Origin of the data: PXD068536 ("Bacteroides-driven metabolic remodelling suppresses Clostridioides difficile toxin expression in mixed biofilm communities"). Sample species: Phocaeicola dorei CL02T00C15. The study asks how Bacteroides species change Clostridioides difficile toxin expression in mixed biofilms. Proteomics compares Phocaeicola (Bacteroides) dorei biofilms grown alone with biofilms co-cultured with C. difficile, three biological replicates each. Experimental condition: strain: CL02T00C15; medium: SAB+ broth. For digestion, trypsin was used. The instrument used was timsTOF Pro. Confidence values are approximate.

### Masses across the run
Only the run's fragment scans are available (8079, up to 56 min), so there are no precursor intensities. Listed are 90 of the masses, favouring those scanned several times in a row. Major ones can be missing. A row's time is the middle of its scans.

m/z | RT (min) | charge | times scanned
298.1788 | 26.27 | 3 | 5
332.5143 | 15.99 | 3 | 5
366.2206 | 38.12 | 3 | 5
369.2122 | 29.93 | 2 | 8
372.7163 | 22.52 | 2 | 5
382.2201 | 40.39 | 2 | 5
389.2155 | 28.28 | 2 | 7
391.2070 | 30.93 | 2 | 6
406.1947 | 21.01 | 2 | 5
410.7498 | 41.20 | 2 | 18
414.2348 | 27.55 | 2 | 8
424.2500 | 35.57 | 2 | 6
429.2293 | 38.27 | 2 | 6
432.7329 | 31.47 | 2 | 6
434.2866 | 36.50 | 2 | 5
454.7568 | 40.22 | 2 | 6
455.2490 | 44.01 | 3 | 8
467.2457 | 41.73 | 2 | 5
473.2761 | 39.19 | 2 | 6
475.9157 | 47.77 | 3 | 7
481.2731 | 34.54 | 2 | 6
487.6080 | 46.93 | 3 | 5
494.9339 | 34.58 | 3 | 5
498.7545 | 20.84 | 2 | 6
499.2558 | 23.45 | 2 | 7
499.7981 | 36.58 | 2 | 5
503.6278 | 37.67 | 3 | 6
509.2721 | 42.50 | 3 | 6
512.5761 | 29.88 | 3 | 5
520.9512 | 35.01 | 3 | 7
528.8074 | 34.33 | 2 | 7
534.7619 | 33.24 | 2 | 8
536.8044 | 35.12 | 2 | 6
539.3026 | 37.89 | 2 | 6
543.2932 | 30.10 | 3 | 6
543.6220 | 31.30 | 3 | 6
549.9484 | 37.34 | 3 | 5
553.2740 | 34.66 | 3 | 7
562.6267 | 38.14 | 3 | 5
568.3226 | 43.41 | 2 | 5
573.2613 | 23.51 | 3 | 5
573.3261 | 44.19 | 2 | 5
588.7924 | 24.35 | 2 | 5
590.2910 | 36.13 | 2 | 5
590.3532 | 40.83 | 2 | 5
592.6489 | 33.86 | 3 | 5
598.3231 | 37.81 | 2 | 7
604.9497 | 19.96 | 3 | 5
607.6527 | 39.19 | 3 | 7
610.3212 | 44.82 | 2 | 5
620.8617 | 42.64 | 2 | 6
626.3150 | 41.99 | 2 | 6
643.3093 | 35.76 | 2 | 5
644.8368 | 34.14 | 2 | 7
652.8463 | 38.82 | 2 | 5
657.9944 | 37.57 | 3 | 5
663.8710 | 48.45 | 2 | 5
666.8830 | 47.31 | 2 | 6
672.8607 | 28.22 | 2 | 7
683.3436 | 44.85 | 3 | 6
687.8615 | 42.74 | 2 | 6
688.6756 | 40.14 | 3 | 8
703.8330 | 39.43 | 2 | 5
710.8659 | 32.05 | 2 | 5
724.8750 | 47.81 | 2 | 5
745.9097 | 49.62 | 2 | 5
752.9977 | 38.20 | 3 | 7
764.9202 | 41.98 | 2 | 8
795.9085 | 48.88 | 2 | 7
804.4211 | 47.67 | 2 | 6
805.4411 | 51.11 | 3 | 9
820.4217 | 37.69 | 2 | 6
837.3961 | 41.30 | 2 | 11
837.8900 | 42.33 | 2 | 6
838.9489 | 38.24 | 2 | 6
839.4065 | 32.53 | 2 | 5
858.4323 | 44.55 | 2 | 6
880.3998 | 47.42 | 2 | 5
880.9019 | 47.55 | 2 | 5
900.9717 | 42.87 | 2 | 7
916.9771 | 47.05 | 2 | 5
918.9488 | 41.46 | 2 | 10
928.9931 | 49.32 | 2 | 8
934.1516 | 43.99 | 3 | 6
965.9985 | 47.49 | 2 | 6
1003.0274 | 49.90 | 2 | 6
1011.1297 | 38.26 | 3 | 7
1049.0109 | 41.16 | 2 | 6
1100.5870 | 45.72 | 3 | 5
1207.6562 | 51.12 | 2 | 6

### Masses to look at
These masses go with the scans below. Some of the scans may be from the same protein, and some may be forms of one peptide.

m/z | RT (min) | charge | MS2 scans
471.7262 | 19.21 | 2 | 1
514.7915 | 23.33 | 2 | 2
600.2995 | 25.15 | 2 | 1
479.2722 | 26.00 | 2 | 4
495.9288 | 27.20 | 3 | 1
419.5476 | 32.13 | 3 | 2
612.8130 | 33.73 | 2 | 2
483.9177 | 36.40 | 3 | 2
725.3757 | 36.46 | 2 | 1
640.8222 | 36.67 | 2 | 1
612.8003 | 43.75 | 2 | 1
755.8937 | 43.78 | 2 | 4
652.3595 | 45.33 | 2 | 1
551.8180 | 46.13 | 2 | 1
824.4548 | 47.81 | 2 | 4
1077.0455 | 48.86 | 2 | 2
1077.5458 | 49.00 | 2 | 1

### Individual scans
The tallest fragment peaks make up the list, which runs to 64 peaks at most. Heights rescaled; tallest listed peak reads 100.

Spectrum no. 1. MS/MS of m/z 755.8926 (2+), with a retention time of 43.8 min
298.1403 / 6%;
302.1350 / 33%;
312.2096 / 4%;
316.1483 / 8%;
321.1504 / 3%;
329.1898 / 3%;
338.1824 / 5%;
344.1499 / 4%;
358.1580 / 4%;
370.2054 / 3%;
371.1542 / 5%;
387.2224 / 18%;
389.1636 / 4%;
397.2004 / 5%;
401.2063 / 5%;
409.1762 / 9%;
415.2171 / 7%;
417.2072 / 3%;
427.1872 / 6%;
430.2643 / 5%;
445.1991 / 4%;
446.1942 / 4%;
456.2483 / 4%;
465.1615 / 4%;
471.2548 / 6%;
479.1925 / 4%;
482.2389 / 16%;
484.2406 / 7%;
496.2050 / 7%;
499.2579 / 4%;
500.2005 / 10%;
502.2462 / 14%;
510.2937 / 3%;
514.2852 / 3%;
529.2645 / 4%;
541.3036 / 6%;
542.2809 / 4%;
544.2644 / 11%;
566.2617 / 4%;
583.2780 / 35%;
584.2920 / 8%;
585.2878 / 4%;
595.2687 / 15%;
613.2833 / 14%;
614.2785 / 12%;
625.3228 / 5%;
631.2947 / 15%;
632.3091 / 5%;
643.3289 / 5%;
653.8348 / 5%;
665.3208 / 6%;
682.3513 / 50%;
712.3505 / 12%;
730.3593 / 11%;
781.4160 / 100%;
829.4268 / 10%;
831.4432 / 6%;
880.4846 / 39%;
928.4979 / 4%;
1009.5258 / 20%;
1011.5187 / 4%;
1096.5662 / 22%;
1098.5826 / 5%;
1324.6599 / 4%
Putative peptide: SVDLSEVVVTGSYR, 99%
Protein: TonB-dependent receptor (CE91St7_31530, A0AA37KGS8)
Ion assignments:
DLS-18 internal: 298.1403
b3: 302.1350
DLS internal: 316.1483
y2-17: 321.1504
y2: 338.1824
a4: 387.2224
b4-18: 397.2004
b4: 415.2171
y4: 482.2389
b5-18: 484.2406
b5: 502.2462
y5-17: 566.2617
y5: 583.2780
b6-18: 613.2833
b6: 631.2947
y12-18^2: 653.8348
y6-17: 665.3208
y6: 682.3513
b7-18: 712.3505
b7: 730.3593
y7: 781.4160
b8: 829.4268
y8: 880.4846
b9: 928.4979
y9: 1009.5258
b10-18: 1011.5187
y10: 1096.5662
y12: 1324.6599

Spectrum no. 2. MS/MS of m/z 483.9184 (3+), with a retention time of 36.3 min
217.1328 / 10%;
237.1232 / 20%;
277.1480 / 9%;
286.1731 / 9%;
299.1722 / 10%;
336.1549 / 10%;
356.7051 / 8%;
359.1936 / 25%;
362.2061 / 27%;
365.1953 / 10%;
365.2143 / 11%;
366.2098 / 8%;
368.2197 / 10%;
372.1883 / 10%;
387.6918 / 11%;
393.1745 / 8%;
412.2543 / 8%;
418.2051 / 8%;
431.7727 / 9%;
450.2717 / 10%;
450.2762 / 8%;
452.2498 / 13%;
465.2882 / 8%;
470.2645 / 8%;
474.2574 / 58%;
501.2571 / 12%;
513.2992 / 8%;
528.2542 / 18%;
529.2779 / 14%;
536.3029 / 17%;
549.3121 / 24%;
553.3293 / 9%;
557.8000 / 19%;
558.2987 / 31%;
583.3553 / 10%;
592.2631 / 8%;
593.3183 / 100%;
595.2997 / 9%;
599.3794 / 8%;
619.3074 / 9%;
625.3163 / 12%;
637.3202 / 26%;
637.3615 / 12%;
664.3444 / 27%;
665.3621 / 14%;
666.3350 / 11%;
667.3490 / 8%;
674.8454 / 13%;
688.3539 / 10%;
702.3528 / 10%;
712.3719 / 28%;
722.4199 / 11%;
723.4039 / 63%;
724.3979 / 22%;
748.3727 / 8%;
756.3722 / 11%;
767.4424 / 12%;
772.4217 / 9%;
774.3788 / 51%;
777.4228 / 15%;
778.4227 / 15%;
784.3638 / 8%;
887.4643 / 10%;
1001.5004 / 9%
Putative peptide: TYAINIHYPETK, 99%
Protein: PCMD domain-containing protein (RVH45_19965, A0AAE4LX53)
Ion assignments:
a2: 237.1232
AIN internal: 299.1722
b3: 336.1549
y3-18: 359.1936
NIH internal: 365.1953
y6^2: 387.6918
AINI internal: 412.2543
y4: 474.2574
y8^2: 501.2571
NIHY internal: 528.2542
y9^2: 557.8000
y10^2: 593.3183
y5-18: 619.3074
y5: 637.3202
y11-17^2: 666.3350
y11^2: 674.8454
y6-18: 756.3722
y6: 774.3788
y7: 887.4643
y8: 1001.5004

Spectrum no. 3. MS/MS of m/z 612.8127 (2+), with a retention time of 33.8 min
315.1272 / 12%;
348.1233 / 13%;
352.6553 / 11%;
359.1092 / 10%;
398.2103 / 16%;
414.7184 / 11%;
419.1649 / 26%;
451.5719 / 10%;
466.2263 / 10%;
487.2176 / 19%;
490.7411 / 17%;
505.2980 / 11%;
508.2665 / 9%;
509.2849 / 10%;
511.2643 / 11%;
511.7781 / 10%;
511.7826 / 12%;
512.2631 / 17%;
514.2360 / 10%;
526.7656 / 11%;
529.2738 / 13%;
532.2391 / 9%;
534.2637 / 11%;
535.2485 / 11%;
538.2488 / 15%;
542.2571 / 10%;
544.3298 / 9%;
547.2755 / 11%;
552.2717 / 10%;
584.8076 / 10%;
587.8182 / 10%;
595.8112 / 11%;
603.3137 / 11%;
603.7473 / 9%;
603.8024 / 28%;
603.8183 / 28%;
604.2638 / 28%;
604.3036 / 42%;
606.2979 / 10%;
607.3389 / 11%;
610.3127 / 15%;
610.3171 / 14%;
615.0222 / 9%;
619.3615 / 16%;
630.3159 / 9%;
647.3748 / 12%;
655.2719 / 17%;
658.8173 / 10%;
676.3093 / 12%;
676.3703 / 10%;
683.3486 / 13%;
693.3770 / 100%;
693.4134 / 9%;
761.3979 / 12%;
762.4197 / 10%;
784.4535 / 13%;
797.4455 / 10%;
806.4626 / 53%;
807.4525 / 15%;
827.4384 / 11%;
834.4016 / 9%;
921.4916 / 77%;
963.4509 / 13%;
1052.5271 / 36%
Putative peptide: ATMDISTGSLTK, 90%
Protein: Fimbrillin family protein (F2Y51_11580, A0A4Q5I0Q9)
Ion assignments:
TMD internal: 348.1233
b4: 419.1649
y5: 505.2980
b5-18: 514.2360
y10^2: 526.7656
b5: 532.2391
prec-18^2: 603.8024
prec-17^2: 604.3036
y7: 693.3770
y8: 806.4626
y9: 921.4916
y10: 1052.5271

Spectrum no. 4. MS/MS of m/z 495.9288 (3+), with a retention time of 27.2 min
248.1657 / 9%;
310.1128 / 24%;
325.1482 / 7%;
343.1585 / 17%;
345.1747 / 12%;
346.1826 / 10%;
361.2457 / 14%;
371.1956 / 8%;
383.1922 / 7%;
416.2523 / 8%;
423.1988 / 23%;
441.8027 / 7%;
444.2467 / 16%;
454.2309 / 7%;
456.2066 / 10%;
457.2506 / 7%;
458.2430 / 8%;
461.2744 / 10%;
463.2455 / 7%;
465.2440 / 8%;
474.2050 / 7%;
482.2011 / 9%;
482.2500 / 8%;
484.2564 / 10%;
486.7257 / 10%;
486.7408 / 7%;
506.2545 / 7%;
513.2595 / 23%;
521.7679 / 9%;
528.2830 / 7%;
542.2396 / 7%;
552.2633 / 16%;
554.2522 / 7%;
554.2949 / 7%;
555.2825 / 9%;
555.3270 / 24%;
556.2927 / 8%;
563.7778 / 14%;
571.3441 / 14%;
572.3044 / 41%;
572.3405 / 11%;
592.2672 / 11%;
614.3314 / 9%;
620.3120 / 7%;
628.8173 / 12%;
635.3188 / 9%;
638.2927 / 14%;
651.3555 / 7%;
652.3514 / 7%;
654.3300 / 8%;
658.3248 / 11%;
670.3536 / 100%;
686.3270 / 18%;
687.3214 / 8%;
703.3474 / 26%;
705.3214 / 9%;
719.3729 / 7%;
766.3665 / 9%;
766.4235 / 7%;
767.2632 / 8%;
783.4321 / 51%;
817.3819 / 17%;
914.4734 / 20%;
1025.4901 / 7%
Putative peptide: TKDVQMLDGHITK, 99%
Protein: PCMD domain-containing protein (RVH45_19965, A0AAE4LX53)
Ion assignments:
DGH internal: 310.1128
DVQ internal: 343.1585
b3: 345.1747
y3: 361.2457
a4: 416.2523
LDGH internal: 423.1988
b4: 444.2467
DVQM internal: 474.2050
y9-17^2: 513.2595
y9^2: 521.7679
b5-18: 554.2949
b5-17: 555.2825
y5: 555.3270
b5: 572.3044
y11-17^2: 620.3120
y11^2: 628.8173
y6-18: 652.3514
y6: 670.3536
b6-17: 686.3270
b6: 703.3474
y7-17: 766.4235
y7: 783.4321
y8: 914.4734
y9-17: 1025.4901

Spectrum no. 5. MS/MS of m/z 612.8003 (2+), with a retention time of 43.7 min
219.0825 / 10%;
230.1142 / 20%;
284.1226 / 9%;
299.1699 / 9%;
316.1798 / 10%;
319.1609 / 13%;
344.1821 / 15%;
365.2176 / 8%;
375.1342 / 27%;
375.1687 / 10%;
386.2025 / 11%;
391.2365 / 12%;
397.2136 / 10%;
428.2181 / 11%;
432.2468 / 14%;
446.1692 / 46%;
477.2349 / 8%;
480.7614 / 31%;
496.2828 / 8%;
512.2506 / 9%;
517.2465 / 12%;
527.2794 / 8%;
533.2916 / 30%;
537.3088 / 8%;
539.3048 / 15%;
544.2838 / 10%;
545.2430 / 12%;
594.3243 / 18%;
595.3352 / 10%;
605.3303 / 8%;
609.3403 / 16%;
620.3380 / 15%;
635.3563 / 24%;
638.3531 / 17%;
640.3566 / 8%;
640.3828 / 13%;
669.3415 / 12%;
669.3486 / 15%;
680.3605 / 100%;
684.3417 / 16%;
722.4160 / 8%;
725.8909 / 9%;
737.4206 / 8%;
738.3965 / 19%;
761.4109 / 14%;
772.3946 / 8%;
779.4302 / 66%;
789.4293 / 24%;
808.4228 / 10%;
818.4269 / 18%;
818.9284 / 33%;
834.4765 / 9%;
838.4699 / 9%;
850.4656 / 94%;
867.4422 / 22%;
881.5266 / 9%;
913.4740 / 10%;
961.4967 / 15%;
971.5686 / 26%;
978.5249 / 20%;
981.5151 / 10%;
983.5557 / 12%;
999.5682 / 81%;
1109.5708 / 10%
Putative peptide: DMQAVFTIDGK, 99%
Protein: Fimbrillin family protein (F2Y51_11580, A0A4Q5I0Q9)
Ion assignments:
a2: 219.0825
QAV internal: 299.1699
y3: 319.1609
b3: 375.1342
y4: 432.2468
b4: 446.1692
FTID internal: 477.2349
y9-18^2: 480.7614
a5: 517.2465
y5: 533.2916
b5: 545.2430
y6: 680.3605
y7-18: 761.4109
y7: 779.4302
y8: 850.4656
y9-17: 961.4967
y9: 978.5249
y10: 1109.5708

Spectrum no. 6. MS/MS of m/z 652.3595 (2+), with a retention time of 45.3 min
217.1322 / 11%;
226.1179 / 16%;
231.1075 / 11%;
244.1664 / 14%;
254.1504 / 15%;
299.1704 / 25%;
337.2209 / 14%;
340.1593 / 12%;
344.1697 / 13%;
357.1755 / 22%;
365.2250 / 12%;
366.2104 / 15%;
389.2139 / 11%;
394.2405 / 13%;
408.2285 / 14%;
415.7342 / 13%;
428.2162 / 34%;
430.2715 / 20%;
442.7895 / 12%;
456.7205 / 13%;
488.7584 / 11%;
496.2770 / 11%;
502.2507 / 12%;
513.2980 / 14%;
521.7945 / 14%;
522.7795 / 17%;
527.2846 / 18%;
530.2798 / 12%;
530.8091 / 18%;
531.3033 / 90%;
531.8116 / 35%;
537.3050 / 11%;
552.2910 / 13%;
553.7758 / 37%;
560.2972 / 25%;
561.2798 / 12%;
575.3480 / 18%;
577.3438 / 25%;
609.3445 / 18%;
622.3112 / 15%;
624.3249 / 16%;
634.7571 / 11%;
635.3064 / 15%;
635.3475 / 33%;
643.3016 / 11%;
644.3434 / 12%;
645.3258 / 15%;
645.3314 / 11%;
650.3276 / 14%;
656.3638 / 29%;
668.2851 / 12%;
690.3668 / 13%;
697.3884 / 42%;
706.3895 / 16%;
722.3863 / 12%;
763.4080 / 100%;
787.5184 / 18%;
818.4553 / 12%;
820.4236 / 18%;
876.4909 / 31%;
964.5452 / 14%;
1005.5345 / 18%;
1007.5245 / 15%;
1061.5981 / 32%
Putative peptide: ALNELGEFGVVR, 99%
Protein: Minor fimbrium subunit Mfa1 C-terminal domain-containing protein (E1J06_04755, A0AAX2R1E7)
Ion assignments:
b3: 299.1704
LNE internal: 357.1755
b4: 428.2162
y4: 430.2715
y10^2: 560.2972
y5: 577.3438
y6: 706.3895
y7: 763.4080
y8: 876.4909
y9: 1005.5345

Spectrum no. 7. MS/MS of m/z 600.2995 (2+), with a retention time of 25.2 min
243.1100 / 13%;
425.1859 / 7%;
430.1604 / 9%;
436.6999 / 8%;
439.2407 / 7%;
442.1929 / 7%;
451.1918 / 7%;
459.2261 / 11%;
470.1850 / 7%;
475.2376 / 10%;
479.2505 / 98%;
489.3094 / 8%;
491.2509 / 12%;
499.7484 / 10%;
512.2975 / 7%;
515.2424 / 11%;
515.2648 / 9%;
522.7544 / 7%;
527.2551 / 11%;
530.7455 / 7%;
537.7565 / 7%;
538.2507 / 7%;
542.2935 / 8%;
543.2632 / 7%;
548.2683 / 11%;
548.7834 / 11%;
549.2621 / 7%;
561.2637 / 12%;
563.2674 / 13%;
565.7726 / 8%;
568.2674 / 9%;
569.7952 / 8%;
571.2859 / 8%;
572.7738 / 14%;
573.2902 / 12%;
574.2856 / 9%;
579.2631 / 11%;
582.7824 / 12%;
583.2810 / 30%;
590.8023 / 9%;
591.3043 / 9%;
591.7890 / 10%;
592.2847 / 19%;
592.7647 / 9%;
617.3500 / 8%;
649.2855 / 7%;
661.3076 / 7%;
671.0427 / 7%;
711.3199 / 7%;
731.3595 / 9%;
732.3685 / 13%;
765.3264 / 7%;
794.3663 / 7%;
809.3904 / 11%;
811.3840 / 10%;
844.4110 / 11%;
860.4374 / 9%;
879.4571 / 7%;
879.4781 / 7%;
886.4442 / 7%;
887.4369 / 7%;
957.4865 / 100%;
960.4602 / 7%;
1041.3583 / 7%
Putative peptide: NQPQDEEVLK, 90%
Protein: Protein GrpE (grpE, A0A4R4I5U3)
Ion assignments:
b2: 243.1100
b4-17: 451.1918
PQDE internal: 470.1850
y8^2: 479.2505
prec-18^2: 591.3043
prec-17^2: 591.7890
y5: 617.3500
y6: 732.3685
y7: 860.4374
y8: 957.4865

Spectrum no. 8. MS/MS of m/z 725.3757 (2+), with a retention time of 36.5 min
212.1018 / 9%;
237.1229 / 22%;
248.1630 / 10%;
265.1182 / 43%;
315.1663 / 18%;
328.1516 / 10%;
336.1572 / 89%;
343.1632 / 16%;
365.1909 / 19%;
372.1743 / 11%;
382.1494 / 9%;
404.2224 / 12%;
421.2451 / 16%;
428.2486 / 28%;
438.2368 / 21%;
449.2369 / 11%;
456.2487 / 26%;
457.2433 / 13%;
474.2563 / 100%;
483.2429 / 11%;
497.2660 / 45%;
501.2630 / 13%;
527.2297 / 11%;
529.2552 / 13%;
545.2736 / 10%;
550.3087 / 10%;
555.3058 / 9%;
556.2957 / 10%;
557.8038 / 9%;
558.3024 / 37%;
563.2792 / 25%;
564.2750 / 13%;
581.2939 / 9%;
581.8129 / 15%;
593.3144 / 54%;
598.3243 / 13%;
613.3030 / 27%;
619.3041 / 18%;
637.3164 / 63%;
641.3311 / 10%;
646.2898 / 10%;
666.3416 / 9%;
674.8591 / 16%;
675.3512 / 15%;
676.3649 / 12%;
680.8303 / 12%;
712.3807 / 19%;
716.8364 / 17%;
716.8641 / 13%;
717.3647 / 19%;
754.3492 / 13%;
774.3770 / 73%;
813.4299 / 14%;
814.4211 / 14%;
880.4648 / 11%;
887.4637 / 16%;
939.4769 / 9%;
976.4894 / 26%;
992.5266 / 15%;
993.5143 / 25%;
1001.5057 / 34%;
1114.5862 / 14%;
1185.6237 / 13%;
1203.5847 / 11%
The same neutral mass as scan 2, in a different charge state and at about the same time. Recurring here: scan 2's y5, y6, y7, y8, y8^2, y9^2, y10^2 and y11^2.
Putative peptide: TYAINIHYPETK, 99%
Protein: PCMD domain-containing protein (RVH45_19965, A0AAE4LX53)
Ion assignments:
a2: 237.1229
y2: 248.1630
b2: 265.1182
PET internal: 328.1516
b3: 336.1572
NIH internal: 365.1909
a4: 421.2451
b4: 449.2369
y4-18: 456.2487
y4: 474.2563
y8^2: 501.2630
b5-18: 545.2736
y9^2: 557.8038
b5: 563.2792
y10^2: 593.3144
y5-18: 619.3041
y5: 637.3164
y11-17^2: 666.3416
y11^2: 674.8591
b6: 676.3649
prec-17^2: 716.8641
prec-17^2 iso1: 717.3647
y6: 774.3770
b7: 813.4299
y7: 887.4637
b8: 976.4894
y8: 1001.5057
y9: 1114.5862
y10: 1185.6237

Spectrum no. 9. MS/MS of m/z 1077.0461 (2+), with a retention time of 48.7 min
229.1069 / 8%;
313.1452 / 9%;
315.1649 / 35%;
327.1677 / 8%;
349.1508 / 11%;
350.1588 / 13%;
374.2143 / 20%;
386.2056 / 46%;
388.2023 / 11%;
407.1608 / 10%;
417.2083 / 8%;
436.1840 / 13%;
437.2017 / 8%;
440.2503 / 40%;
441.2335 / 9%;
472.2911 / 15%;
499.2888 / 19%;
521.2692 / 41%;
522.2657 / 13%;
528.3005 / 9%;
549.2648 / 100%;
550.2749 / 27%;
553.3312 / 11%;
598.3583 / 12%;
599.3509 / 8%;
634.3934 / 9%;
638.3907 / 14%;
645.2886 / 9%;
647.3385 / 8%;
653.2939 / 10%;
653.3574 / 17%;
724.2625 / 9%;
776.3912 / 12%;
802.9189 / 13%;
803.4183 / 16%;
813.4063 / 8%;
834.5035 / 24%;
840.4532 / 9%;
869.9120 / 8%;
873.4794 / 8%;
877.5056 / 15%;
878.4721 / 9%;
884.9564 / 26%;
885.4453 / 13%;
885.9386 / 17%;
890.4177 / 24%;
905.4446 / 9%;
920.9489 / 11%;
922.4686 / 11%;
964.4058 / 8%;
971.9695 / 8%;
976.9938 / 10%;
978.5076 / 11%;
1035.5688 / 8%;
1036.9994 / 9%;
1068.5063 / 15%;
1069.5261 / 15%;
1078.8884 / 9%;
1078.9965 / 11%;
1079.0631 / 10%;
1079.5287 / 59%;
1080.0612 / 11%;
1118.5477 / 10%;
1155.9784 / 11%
Putative peptide: SLNAYPIYIEVNNGTDLTR, 90%
Protein: PCMD domain-containing protein (RVH45_19965, A0AAE4LX53)
Ion assignments:
b3: 315.1649
NAY internal: 349.1508
b4: 386.2056
a5: 521.2692
b5: 549.2648
y7: 776.3912
y14^2: 802.9189
y14^2 iso1: 803.4183
y8: 890.4177
b8-17: 905.4446
b8: 922.4686
y17^2: 976.9938
b9: 1035.5688
y10: 1118.5477

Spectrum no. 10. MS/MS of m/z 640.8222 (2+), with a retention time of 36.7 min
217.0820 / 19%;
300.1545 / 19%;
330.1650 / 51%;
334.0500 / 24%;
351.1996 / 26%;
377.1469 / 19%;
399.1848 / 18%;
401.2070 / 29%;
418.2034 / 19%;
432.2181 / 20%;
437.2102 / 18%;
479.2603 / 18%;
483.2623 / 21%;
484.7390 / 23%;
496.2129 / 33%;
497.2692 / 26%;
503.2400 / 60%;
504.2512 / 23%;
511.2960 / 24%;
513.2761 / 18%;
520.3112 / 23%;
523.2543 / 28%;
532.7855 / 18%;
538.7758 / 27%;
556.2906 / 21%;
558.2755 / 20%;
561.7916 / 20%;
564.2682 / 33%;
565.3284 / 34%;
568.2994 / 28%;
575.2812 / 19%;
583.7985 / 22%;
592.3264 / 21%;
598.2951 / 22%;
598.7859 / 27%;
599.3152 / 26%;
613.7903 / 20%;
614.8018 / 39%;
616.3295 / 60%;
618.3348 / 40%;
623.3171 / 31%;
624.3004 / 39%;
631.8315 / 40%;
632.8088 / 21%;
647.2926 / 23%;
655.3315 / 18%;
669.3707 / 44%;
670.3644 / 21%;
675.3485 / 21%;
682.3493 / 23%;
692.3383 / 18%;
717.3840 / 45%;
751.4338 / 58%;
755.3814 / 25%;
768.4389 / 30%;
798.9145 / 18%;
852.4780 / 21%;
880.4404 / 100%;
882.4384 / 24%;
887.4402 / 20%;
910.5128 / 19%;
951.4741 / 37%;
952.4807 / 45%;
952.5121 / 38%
Putative peptide: TDLAYTLPDGSK, 99%
Protein: Mannonate dehydratase (uxuA, A0A5C6K5F3)
Ion assignments:
b2: 217.0820
y6-17^2: 300.1545
b3: 330.1650
b4: 401.2070
y8-17^2: 432.2181
y5: 503.2400
y10^2: 532.7855
b5: 564.2682
y6-17: 599.3152
y6: 616.3295
b6-18: 647.2926
y7: 717.3840
y8: 880.4404
y9: 951.4741

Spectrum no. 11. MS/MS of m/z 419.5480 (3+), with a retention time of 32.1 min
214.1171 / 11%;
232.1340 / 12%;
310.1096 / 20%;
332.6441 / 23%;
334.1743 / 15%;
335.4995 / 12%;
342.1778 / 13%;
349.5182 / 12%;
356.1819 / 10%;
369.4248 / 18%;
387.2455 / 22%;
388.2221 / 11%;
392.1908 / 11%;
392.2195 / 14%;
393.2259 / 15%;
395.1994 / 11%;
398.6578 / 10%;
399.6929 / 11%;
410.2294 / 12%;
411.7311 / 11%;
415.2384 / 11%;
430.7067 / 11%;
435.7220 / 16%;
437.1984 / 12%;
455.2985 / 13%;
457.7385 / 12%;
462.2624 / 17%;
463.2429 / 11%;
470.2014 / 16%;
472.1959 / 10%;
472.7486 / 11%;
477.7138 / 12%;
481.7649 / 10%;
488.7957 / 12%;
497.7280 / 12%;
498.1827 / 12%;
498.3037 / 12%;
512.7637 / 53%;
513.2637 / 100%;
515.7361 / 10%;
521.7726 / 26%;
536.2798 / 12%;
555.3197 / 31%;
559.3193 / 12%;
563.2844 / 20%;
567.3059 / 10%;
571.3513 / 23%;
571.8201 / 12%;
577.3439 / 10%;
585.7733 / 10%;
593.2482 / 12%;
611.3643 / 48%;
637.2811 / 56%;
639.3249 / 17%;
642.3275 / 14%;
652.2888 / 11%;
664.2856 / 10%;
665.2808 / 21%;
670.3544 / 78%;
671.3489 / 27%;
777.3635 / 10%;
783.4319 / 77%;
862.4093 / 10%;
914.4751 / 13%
Against scan 4, the neutral mass is about 229.14 Da lighter. Shared peaks include that scan's y5, y6, y7, y8 and y9^2.
Putative peptide: DVQMLDGHITK, 99%
Protein: PCMD domain-containing protein (RVH45_19965, A0AAE4LX53)
Ion assignments:
y7^2: 392.2195
y8^2: 457.7385
y4: 498.3037
y9-18^2: 512.7637
y9-17^2: 513.2637
y9^2: 521.7726
y5: 555.3197
y6: 670.3544
y7: 783.4319
y8: 914.4751

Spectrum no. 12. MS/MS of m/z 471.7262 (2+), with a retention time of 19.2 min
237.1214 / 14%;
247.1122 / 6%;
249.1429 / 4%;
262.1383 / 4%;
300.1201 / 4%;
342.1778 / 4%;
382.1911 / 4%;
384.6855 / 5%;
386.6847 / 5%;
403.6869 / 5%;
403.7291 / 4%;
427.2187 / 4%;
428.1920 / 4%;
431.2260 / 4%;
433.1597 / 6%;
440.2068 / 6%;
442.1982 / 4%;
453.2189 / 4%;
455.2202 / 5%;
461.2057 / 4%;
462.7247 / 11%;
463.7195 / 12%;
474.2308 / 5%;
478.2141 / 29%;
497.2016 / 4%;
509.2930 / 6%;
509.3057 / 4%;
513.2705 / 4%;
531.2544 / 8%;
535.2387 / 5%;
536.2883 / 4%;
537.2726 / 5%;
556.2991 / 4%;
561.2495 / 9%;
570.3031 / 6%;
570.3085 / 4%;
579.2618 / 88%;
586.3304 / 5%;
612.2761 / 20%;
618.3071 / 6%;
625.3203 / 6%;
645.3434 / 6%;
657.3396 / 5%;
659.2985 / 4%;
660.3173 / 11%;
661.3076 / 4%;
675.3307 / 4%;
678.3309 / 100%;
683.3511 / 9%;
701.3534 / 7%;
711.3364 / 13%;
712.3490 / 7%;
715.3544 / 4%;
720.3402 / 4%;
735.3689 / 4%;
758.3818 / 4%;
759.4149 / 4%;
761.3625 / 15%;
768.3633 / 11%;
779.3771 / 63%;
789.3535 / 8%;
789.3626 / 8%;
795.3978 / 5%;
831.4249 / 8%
Putative peptide: YTVTSEDK, 99%
Protein: PCMD domain-containing protein (RVH45_19965, A0AAE4LX53)
Ion assignments:
a2: 237.1214
y2: 262.1383
TSED internal: 433.1597
y4: 478.2141
y5-18: 561.2495
y5: 579.2618
y6-18: 660.3173
y6-17: 661.3076
y6: 678.3309
y7-18: 761.3625
y7: 779.3771

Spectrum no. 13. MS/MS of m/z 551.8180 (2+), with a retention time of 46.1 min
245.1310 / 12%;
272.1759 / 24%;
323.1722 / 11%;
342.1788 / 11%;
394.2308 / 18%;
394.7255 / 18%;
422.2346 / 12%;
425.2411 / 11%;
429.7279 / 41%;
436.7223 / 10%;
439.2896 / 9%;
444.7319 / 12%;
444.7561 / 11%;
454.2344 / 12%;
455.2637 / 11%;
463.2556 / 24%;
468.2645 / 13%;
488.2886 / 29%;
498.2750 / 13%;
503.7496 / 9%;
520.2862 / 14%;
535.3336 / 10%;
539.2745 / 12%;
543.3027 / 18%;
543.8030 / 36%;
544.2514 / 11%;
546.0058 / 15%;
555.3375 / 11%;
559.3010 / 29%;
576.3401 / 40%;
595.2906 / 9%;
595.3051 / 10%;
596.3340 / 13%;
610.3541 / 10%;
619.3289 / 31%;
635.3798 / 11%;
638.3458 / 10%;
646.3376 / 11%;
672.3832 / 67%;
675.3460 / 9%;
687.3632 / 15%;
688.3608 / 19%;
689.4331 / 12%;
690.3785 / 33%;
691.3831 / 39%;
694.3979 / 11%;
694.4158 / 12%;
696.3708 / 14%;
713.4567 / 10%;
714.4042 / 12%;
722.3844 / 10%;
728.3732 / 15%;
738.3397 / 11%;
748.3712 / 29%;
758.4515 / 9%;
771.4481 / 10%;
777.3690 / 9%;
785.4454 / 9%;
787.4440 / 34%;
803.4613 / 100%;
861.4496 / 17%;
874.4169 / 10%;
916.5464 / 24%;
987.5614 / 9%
Putative peptide: WILNITNTK, 90%
Protein: Minor fimbrium subunit Mfa1 C-terminal domain-containing protein (E1J06_04755, A0AAX2R1E7)
Ion assignments:
a2: 272.1759
y4: 463.2556
prec-17^2: 543.3027
y5: 576.3401
y6: 690.3785
y7-18: 785.4454
y7: 803.4613
y8: 916.5464

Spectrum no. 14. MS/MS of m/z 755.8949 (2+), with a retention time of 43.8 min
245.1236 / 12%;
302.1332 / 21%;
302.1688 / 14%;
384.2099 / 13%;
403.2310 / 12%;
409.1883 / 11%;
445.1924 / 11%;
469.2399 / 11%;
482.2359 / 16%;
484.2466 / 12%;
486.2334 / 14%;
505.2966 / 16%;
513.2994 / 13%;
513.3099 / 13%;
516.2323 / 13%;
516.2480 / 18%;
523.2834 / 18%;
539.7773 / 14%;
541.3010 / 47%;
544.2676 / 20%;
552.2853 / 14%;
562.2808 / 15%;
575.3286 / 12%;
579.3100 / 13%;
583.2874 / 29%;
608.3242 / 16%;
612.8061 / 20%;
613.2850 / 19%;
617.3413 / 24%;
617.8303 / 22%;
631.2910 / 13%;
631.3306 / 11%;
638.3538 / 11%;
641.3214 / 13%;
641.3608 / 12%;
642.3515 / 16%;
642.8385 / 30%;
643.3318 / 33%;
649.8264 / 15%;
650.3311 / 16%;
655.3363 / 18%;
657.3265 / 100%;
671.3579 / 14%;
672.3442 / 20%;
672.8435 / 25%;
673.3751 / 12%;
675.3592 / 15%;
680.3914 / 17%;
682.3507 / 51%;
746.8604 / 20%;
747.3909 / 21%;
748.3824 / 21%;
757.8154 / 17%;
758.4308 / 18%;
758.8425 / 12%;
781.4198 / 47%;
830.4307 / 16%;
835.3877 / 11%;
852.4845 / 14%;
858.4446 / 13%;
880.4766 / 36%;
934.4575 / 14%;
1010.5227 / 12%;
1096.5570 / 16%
Same precursor as scan 1 and at about the same time. The peaks in common include scan 1's b3, b6, y4, y5, y6, y7, y8 and y10.
Putative peptide: SVDLSEVVVTGSYR, 99%
Protein: TonB-dependent receptor (CE91St7_31530, A0AA37KGS8)
Ion assignments:
b3: 302.1332
DLSE internal: 445.1924
y4: 482.2359
b5-18: 484.2466
y10-18^2: 539.7773
y5: 583.2874
b6-18: 613.2850
b6: 631.2910
y6: 682.3507
y7: 781.4198
y8: 880.4766
y10: 1096.5570

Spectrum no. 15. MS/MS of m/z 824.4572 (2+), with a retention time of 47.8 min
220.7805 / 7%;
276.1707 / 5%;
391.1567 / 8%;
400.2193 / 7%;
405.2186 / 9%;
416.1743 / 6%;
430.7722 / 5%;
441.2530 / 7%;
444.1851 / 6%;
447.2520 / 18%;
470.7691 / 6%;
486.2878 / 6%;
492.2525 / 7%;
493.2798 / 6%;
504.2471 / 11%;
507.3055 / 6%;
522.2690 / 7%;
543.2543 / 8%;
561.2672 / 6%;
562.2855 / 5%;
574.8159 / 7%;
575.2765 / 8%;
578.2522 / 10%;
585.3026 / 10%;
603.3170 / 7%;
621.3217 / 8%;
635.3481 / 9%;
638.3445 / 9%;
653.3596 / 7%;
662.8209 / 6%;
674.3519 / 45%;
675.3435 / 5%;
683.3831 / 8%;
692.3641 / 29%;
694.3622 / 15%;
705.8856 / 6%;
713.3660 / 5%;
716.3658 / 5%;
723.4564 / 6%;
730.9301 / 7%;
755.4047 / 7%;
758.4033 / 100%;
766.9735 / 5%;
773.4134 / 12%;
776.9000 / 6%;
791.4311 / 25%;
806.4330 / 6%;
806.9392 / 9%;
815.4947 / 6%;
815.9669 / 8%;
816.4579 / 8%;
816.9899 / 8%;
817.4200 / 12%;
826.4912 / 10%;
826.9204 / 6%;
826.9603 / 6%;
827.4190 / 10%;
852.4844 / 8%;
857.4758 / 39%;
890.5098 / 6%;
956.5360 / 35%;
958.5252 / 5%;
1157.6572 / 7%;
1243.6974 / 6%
Putative peptide: AVSFSSIVVPVDATAGK, 90%
Protein: Fimbrillin family protein (F2Y51_11580, A0A4Q5I0Q9)
Ion assignments:
b4: 405.2186
y5: 447.2520
b5: 492.2525
b6-18: 561.2672
y6: 562.2855
b7-18: 674.3519
b7: 692.3641
y8: 758.4033
b8-18: 773.4134
b8: 791.4311
y9: 857.4758
b9: 890.5098
y10: 956.5360
y13: 1243.6974

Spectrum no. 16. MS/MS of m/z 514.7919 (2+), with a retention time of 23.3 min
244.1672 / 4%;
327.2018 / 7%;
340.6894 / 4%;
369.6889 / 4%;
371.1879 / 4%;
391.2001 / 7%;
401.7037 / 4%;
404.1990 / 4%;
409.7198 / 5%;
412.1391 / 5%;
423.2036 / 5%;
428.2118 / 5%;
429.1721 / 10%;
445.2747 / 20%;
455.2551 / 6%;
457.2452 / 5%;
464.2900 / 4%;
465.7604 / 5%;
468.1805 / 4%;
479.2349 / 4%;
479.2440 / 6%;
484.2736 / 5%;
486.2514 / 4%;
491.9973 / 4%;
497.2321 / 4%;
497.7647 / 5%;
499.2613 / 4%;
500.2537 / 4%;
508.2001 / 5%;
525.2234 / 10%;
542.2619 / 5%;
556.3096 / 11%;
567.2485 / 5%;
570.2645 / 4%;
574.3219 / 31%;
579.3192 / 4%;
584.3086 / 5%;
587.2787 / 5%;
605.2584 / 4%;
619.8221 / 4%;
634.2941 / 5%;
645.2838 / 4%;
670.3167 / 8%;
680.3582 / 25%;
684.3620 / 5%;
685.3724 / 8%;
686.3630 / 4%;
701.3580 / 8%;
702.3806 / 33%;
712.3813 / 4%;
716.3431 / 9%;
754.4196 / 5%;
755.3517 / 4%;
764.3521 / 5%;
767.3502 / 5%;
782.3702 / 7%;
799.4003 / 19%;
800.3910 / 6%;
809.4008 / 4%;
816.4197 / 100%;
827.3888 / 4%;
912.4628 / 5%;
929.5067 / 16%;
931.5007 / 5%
Putative peptide: VLNQEGLQK, 99%
Protein: Protein GrpE (grpE, A0A4R4I5U3)
Ion assignments:
b3: 327.2018
QEGL internal: 428.2118
NQEG internal: 429.1721
y4: 445.2747
b4: 455.2551
y5-18: 556.3096
y5: 574.3219
b5: 584.3086
y6-18: 684.3620
y6: 702.3806
b7: 754.4196
y7-17: 799.4003
y7: 816.4197
y8-17: 912.4628
y8: 929.5067

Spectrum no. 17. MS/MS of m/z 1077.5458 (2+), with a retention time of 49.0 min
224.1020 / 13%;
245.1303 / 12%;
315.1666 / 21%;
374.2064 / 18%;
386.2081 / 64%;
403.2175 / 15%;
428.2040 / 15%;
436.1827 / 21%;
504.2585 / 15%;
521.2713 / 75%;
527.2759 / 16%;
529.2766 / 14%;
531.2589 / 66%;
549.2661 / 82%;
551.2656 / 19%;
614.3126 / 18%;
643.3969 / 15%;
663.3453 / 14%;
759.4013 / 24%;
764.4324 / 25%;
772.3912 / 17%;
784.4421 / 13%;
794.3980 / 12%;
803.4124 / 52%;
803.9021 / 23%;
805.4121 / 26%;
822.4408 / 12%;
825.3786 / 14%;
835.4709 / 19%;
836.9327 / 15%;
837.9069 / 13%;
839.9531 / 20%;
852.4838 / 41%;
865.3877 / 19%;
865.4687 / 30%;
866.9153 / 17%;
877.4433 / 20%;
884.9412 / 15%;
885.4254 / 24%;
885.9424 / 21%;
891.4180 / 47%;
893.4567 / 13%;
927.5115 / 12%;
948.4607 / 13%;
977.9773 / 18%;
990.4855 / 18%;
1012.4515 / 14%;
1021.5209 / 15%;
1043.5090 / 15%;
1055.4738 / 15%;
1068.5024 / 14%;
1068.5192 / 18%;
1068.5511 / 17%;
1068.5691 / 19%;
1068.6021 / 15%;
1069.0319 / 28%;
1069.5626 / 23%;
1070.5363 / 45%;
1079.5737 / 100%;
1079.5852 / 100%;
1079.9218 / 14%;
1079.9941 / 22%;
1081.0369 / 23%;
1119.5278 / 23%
Relative to scan 9, the neutral mass is about 1.00 Da heavier. Recurring here: that scan's b3, b4 and b5. Moved by the same mass, divided by the ion's charge: that scan's y8 to 891.4180, y10 to 1119.5278, y14^2 to 803.4124.
Putative peptide: SLNAYPIYIEVNN[Deamidated]GTDLTR, 60% or SLNAYPIYIEVN[Deamidated]NGTDLTR, 10%
Localization is not certain.
Protein: PCMD domain-containing protein (RVH45_19965, A0AAE4LX53), if the peptide is right
Ion assignments under the best match:
b3: 315.1666
YPI internal: 374.2064
b4: 386.2081
a5: 521.2713
b5-18: 531.2589
b5: 549.2661
y10-18^2: 551.2656
b7: 759.4013
y14-18^2: 794.3980
y14^2: 803.4124
y15^2: 884.9412
y8: 891.4180
y9: 990.4855
prec-17^2: 1069.0319
y10: 1119.5278

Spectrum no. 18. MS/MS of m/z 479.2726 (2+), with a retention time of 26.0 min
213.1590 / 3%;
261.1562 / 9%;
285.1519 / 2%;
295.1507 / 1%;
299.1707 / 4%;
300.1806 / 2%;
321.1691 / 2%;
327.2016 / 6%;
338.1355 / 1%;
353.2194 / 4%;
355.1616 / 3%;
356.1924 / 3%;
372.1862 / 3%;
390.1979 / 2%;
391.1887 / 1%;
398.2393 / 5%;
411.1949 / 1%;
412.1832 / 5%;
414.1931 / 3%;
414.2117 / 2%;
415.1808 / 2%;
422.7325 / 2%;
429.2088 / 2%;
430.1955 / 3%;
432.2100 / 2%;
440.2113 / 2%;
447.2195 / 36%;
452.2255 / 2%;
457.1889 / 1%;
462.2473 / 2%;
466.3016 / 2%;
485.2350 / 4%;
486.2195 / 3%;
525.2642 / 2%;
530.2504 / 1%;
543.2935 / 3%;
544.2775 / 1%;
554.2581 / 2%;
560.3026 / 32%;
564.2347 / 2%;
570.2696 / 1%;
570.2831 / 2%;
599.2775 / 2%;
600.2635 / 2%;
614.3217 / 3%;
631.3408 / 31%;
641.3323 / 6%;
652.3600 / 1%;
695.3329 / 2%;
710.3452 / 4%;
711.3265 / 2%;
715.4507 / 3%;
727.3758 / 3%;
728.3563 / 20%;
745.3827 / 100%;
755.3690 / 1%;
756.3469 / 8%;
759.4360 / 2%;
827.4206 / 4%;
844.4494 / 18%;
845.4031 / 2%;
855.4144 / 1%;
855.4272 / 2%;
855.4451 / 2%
Putative peptide: LVNAQIGDK, 55% or LVNAIQGDK, 40%
The order of two neighbouring residues is in doubt.
Protein: Uncharacterized protein (DWW04_09355, A0A412ZD94), if the peptide is right
Ion assignments under the best match:
b2: 213.1590
QIG internal: 299.1707
b3: 327.2016
b4: 398.2393
y8-17^2: 414.2117
y8^2: 422.7325
y5: 560.3026
y6: 631.3408
y7-18: 727.3758
y7-17: 728.3563
y7: 745.3827
y8-17: 827.4206
y8: 844.4494

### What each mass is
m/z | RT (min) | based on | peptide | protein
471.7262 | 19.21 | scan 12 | YTVTSEDK | PCMD domain-containing protein (A0AAE4LX53)
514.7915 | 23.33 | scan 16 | VLNQEGLQK | grpE
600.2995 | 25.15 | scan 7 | NQPQDEEVLK | grpE
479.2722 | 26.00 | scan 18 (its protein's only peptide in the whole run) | LVNAQIGDK (uncertain) | Uncharacterized protein (A0A412ZD94), if the peptide is right (rests on one peptide)
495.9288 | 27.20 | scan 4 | TKDVQMLDGHITK | PCMD domain-containing protein (A0AAE4LX53)
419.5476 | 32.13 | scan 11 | DVQMLDGHITK | PCMD domain-containing protein (A0AAE4LX53)
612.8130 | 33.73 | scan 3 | ATMDISTGSLTK | Fimbrillin family protein (A0A4Q5I0Q9)
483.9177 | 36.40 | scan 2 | TYAINIHYPETK | PCMD domain-containing protein (A0AAE4LX53)
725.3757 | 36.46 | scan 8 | TYAINIHYPETK | PCMD domain-containing protein (A0AAE4LX53)
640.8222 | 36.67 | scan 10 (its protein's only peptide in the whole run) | TDLAYTLPDGSK | uxuA (rests on one peptide)
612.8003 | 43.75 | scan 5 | DMQAVFTIDGK | Fimbrillin family protein (A0A4Q5I0Q9)
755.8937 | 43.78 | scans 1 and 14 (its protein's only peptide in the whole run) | SVDLSEVVVTGSYR | TonB-dependent receptor (A0AA37KGS8) (rests on one peptide)
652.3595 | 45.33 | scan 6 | ALNELGEFGVVR | Minor fimbrium subunit Mfa1 C-terminal domain-containing protein (A0AAX2R1E7)
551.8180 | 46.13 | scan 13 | WILNITNTK | Minor fimbrium subunit Mfa1 C-terminal domain-containing protein (A0AAX2R1E7)
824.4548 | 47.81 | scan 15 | AVSFSSIVVPVDATAGK | Fimbrillin family protein (A0A4Q5I0Q9)
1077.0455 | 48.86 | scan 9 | SLNAYPIYIEVNNGTDLTR | PCMD domain-containing protein (A0AAE4LX53)
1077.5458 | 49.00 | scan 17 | SLNAYPIYIEVNN[Deamidated]GTDLTR (uncertain) | PCMD domain-containing protein (A0AAE4LX53), if the peptide is right

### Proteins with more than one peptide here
- Scans 2, 4, 8, 9, 11 and 12: 5 peptides of PCMD domain-containing protein (RVH45_19965, A0AAE4LX53). These scans cover residues 56-74, 103-110, 115-126 and 290-302 of its 388 residues. Scan 17 may belong here too.
- Scans 3, 5 and 15: 3 peptides of Fimbrillin family protein (F2Y51_11580, A0A4Q5I0Q9). These scans cover residues 190-201 and 219-246 of its 304 residues.
- Scans 6 and 13: 2 peptides of Minor fimbrium subunit Mfa1 C-terminal domain-containing protein (E1J06_04755, A0AAX2R1E7). These scans cover residues 233-241 and 467-478 of its 530 residues.
- Scans 7 and 16: 2 peptides of Protein GrpE (grpE, A0A4R4I5U3). These scans cover residues 20-29 and 144-152 of its 206 residues.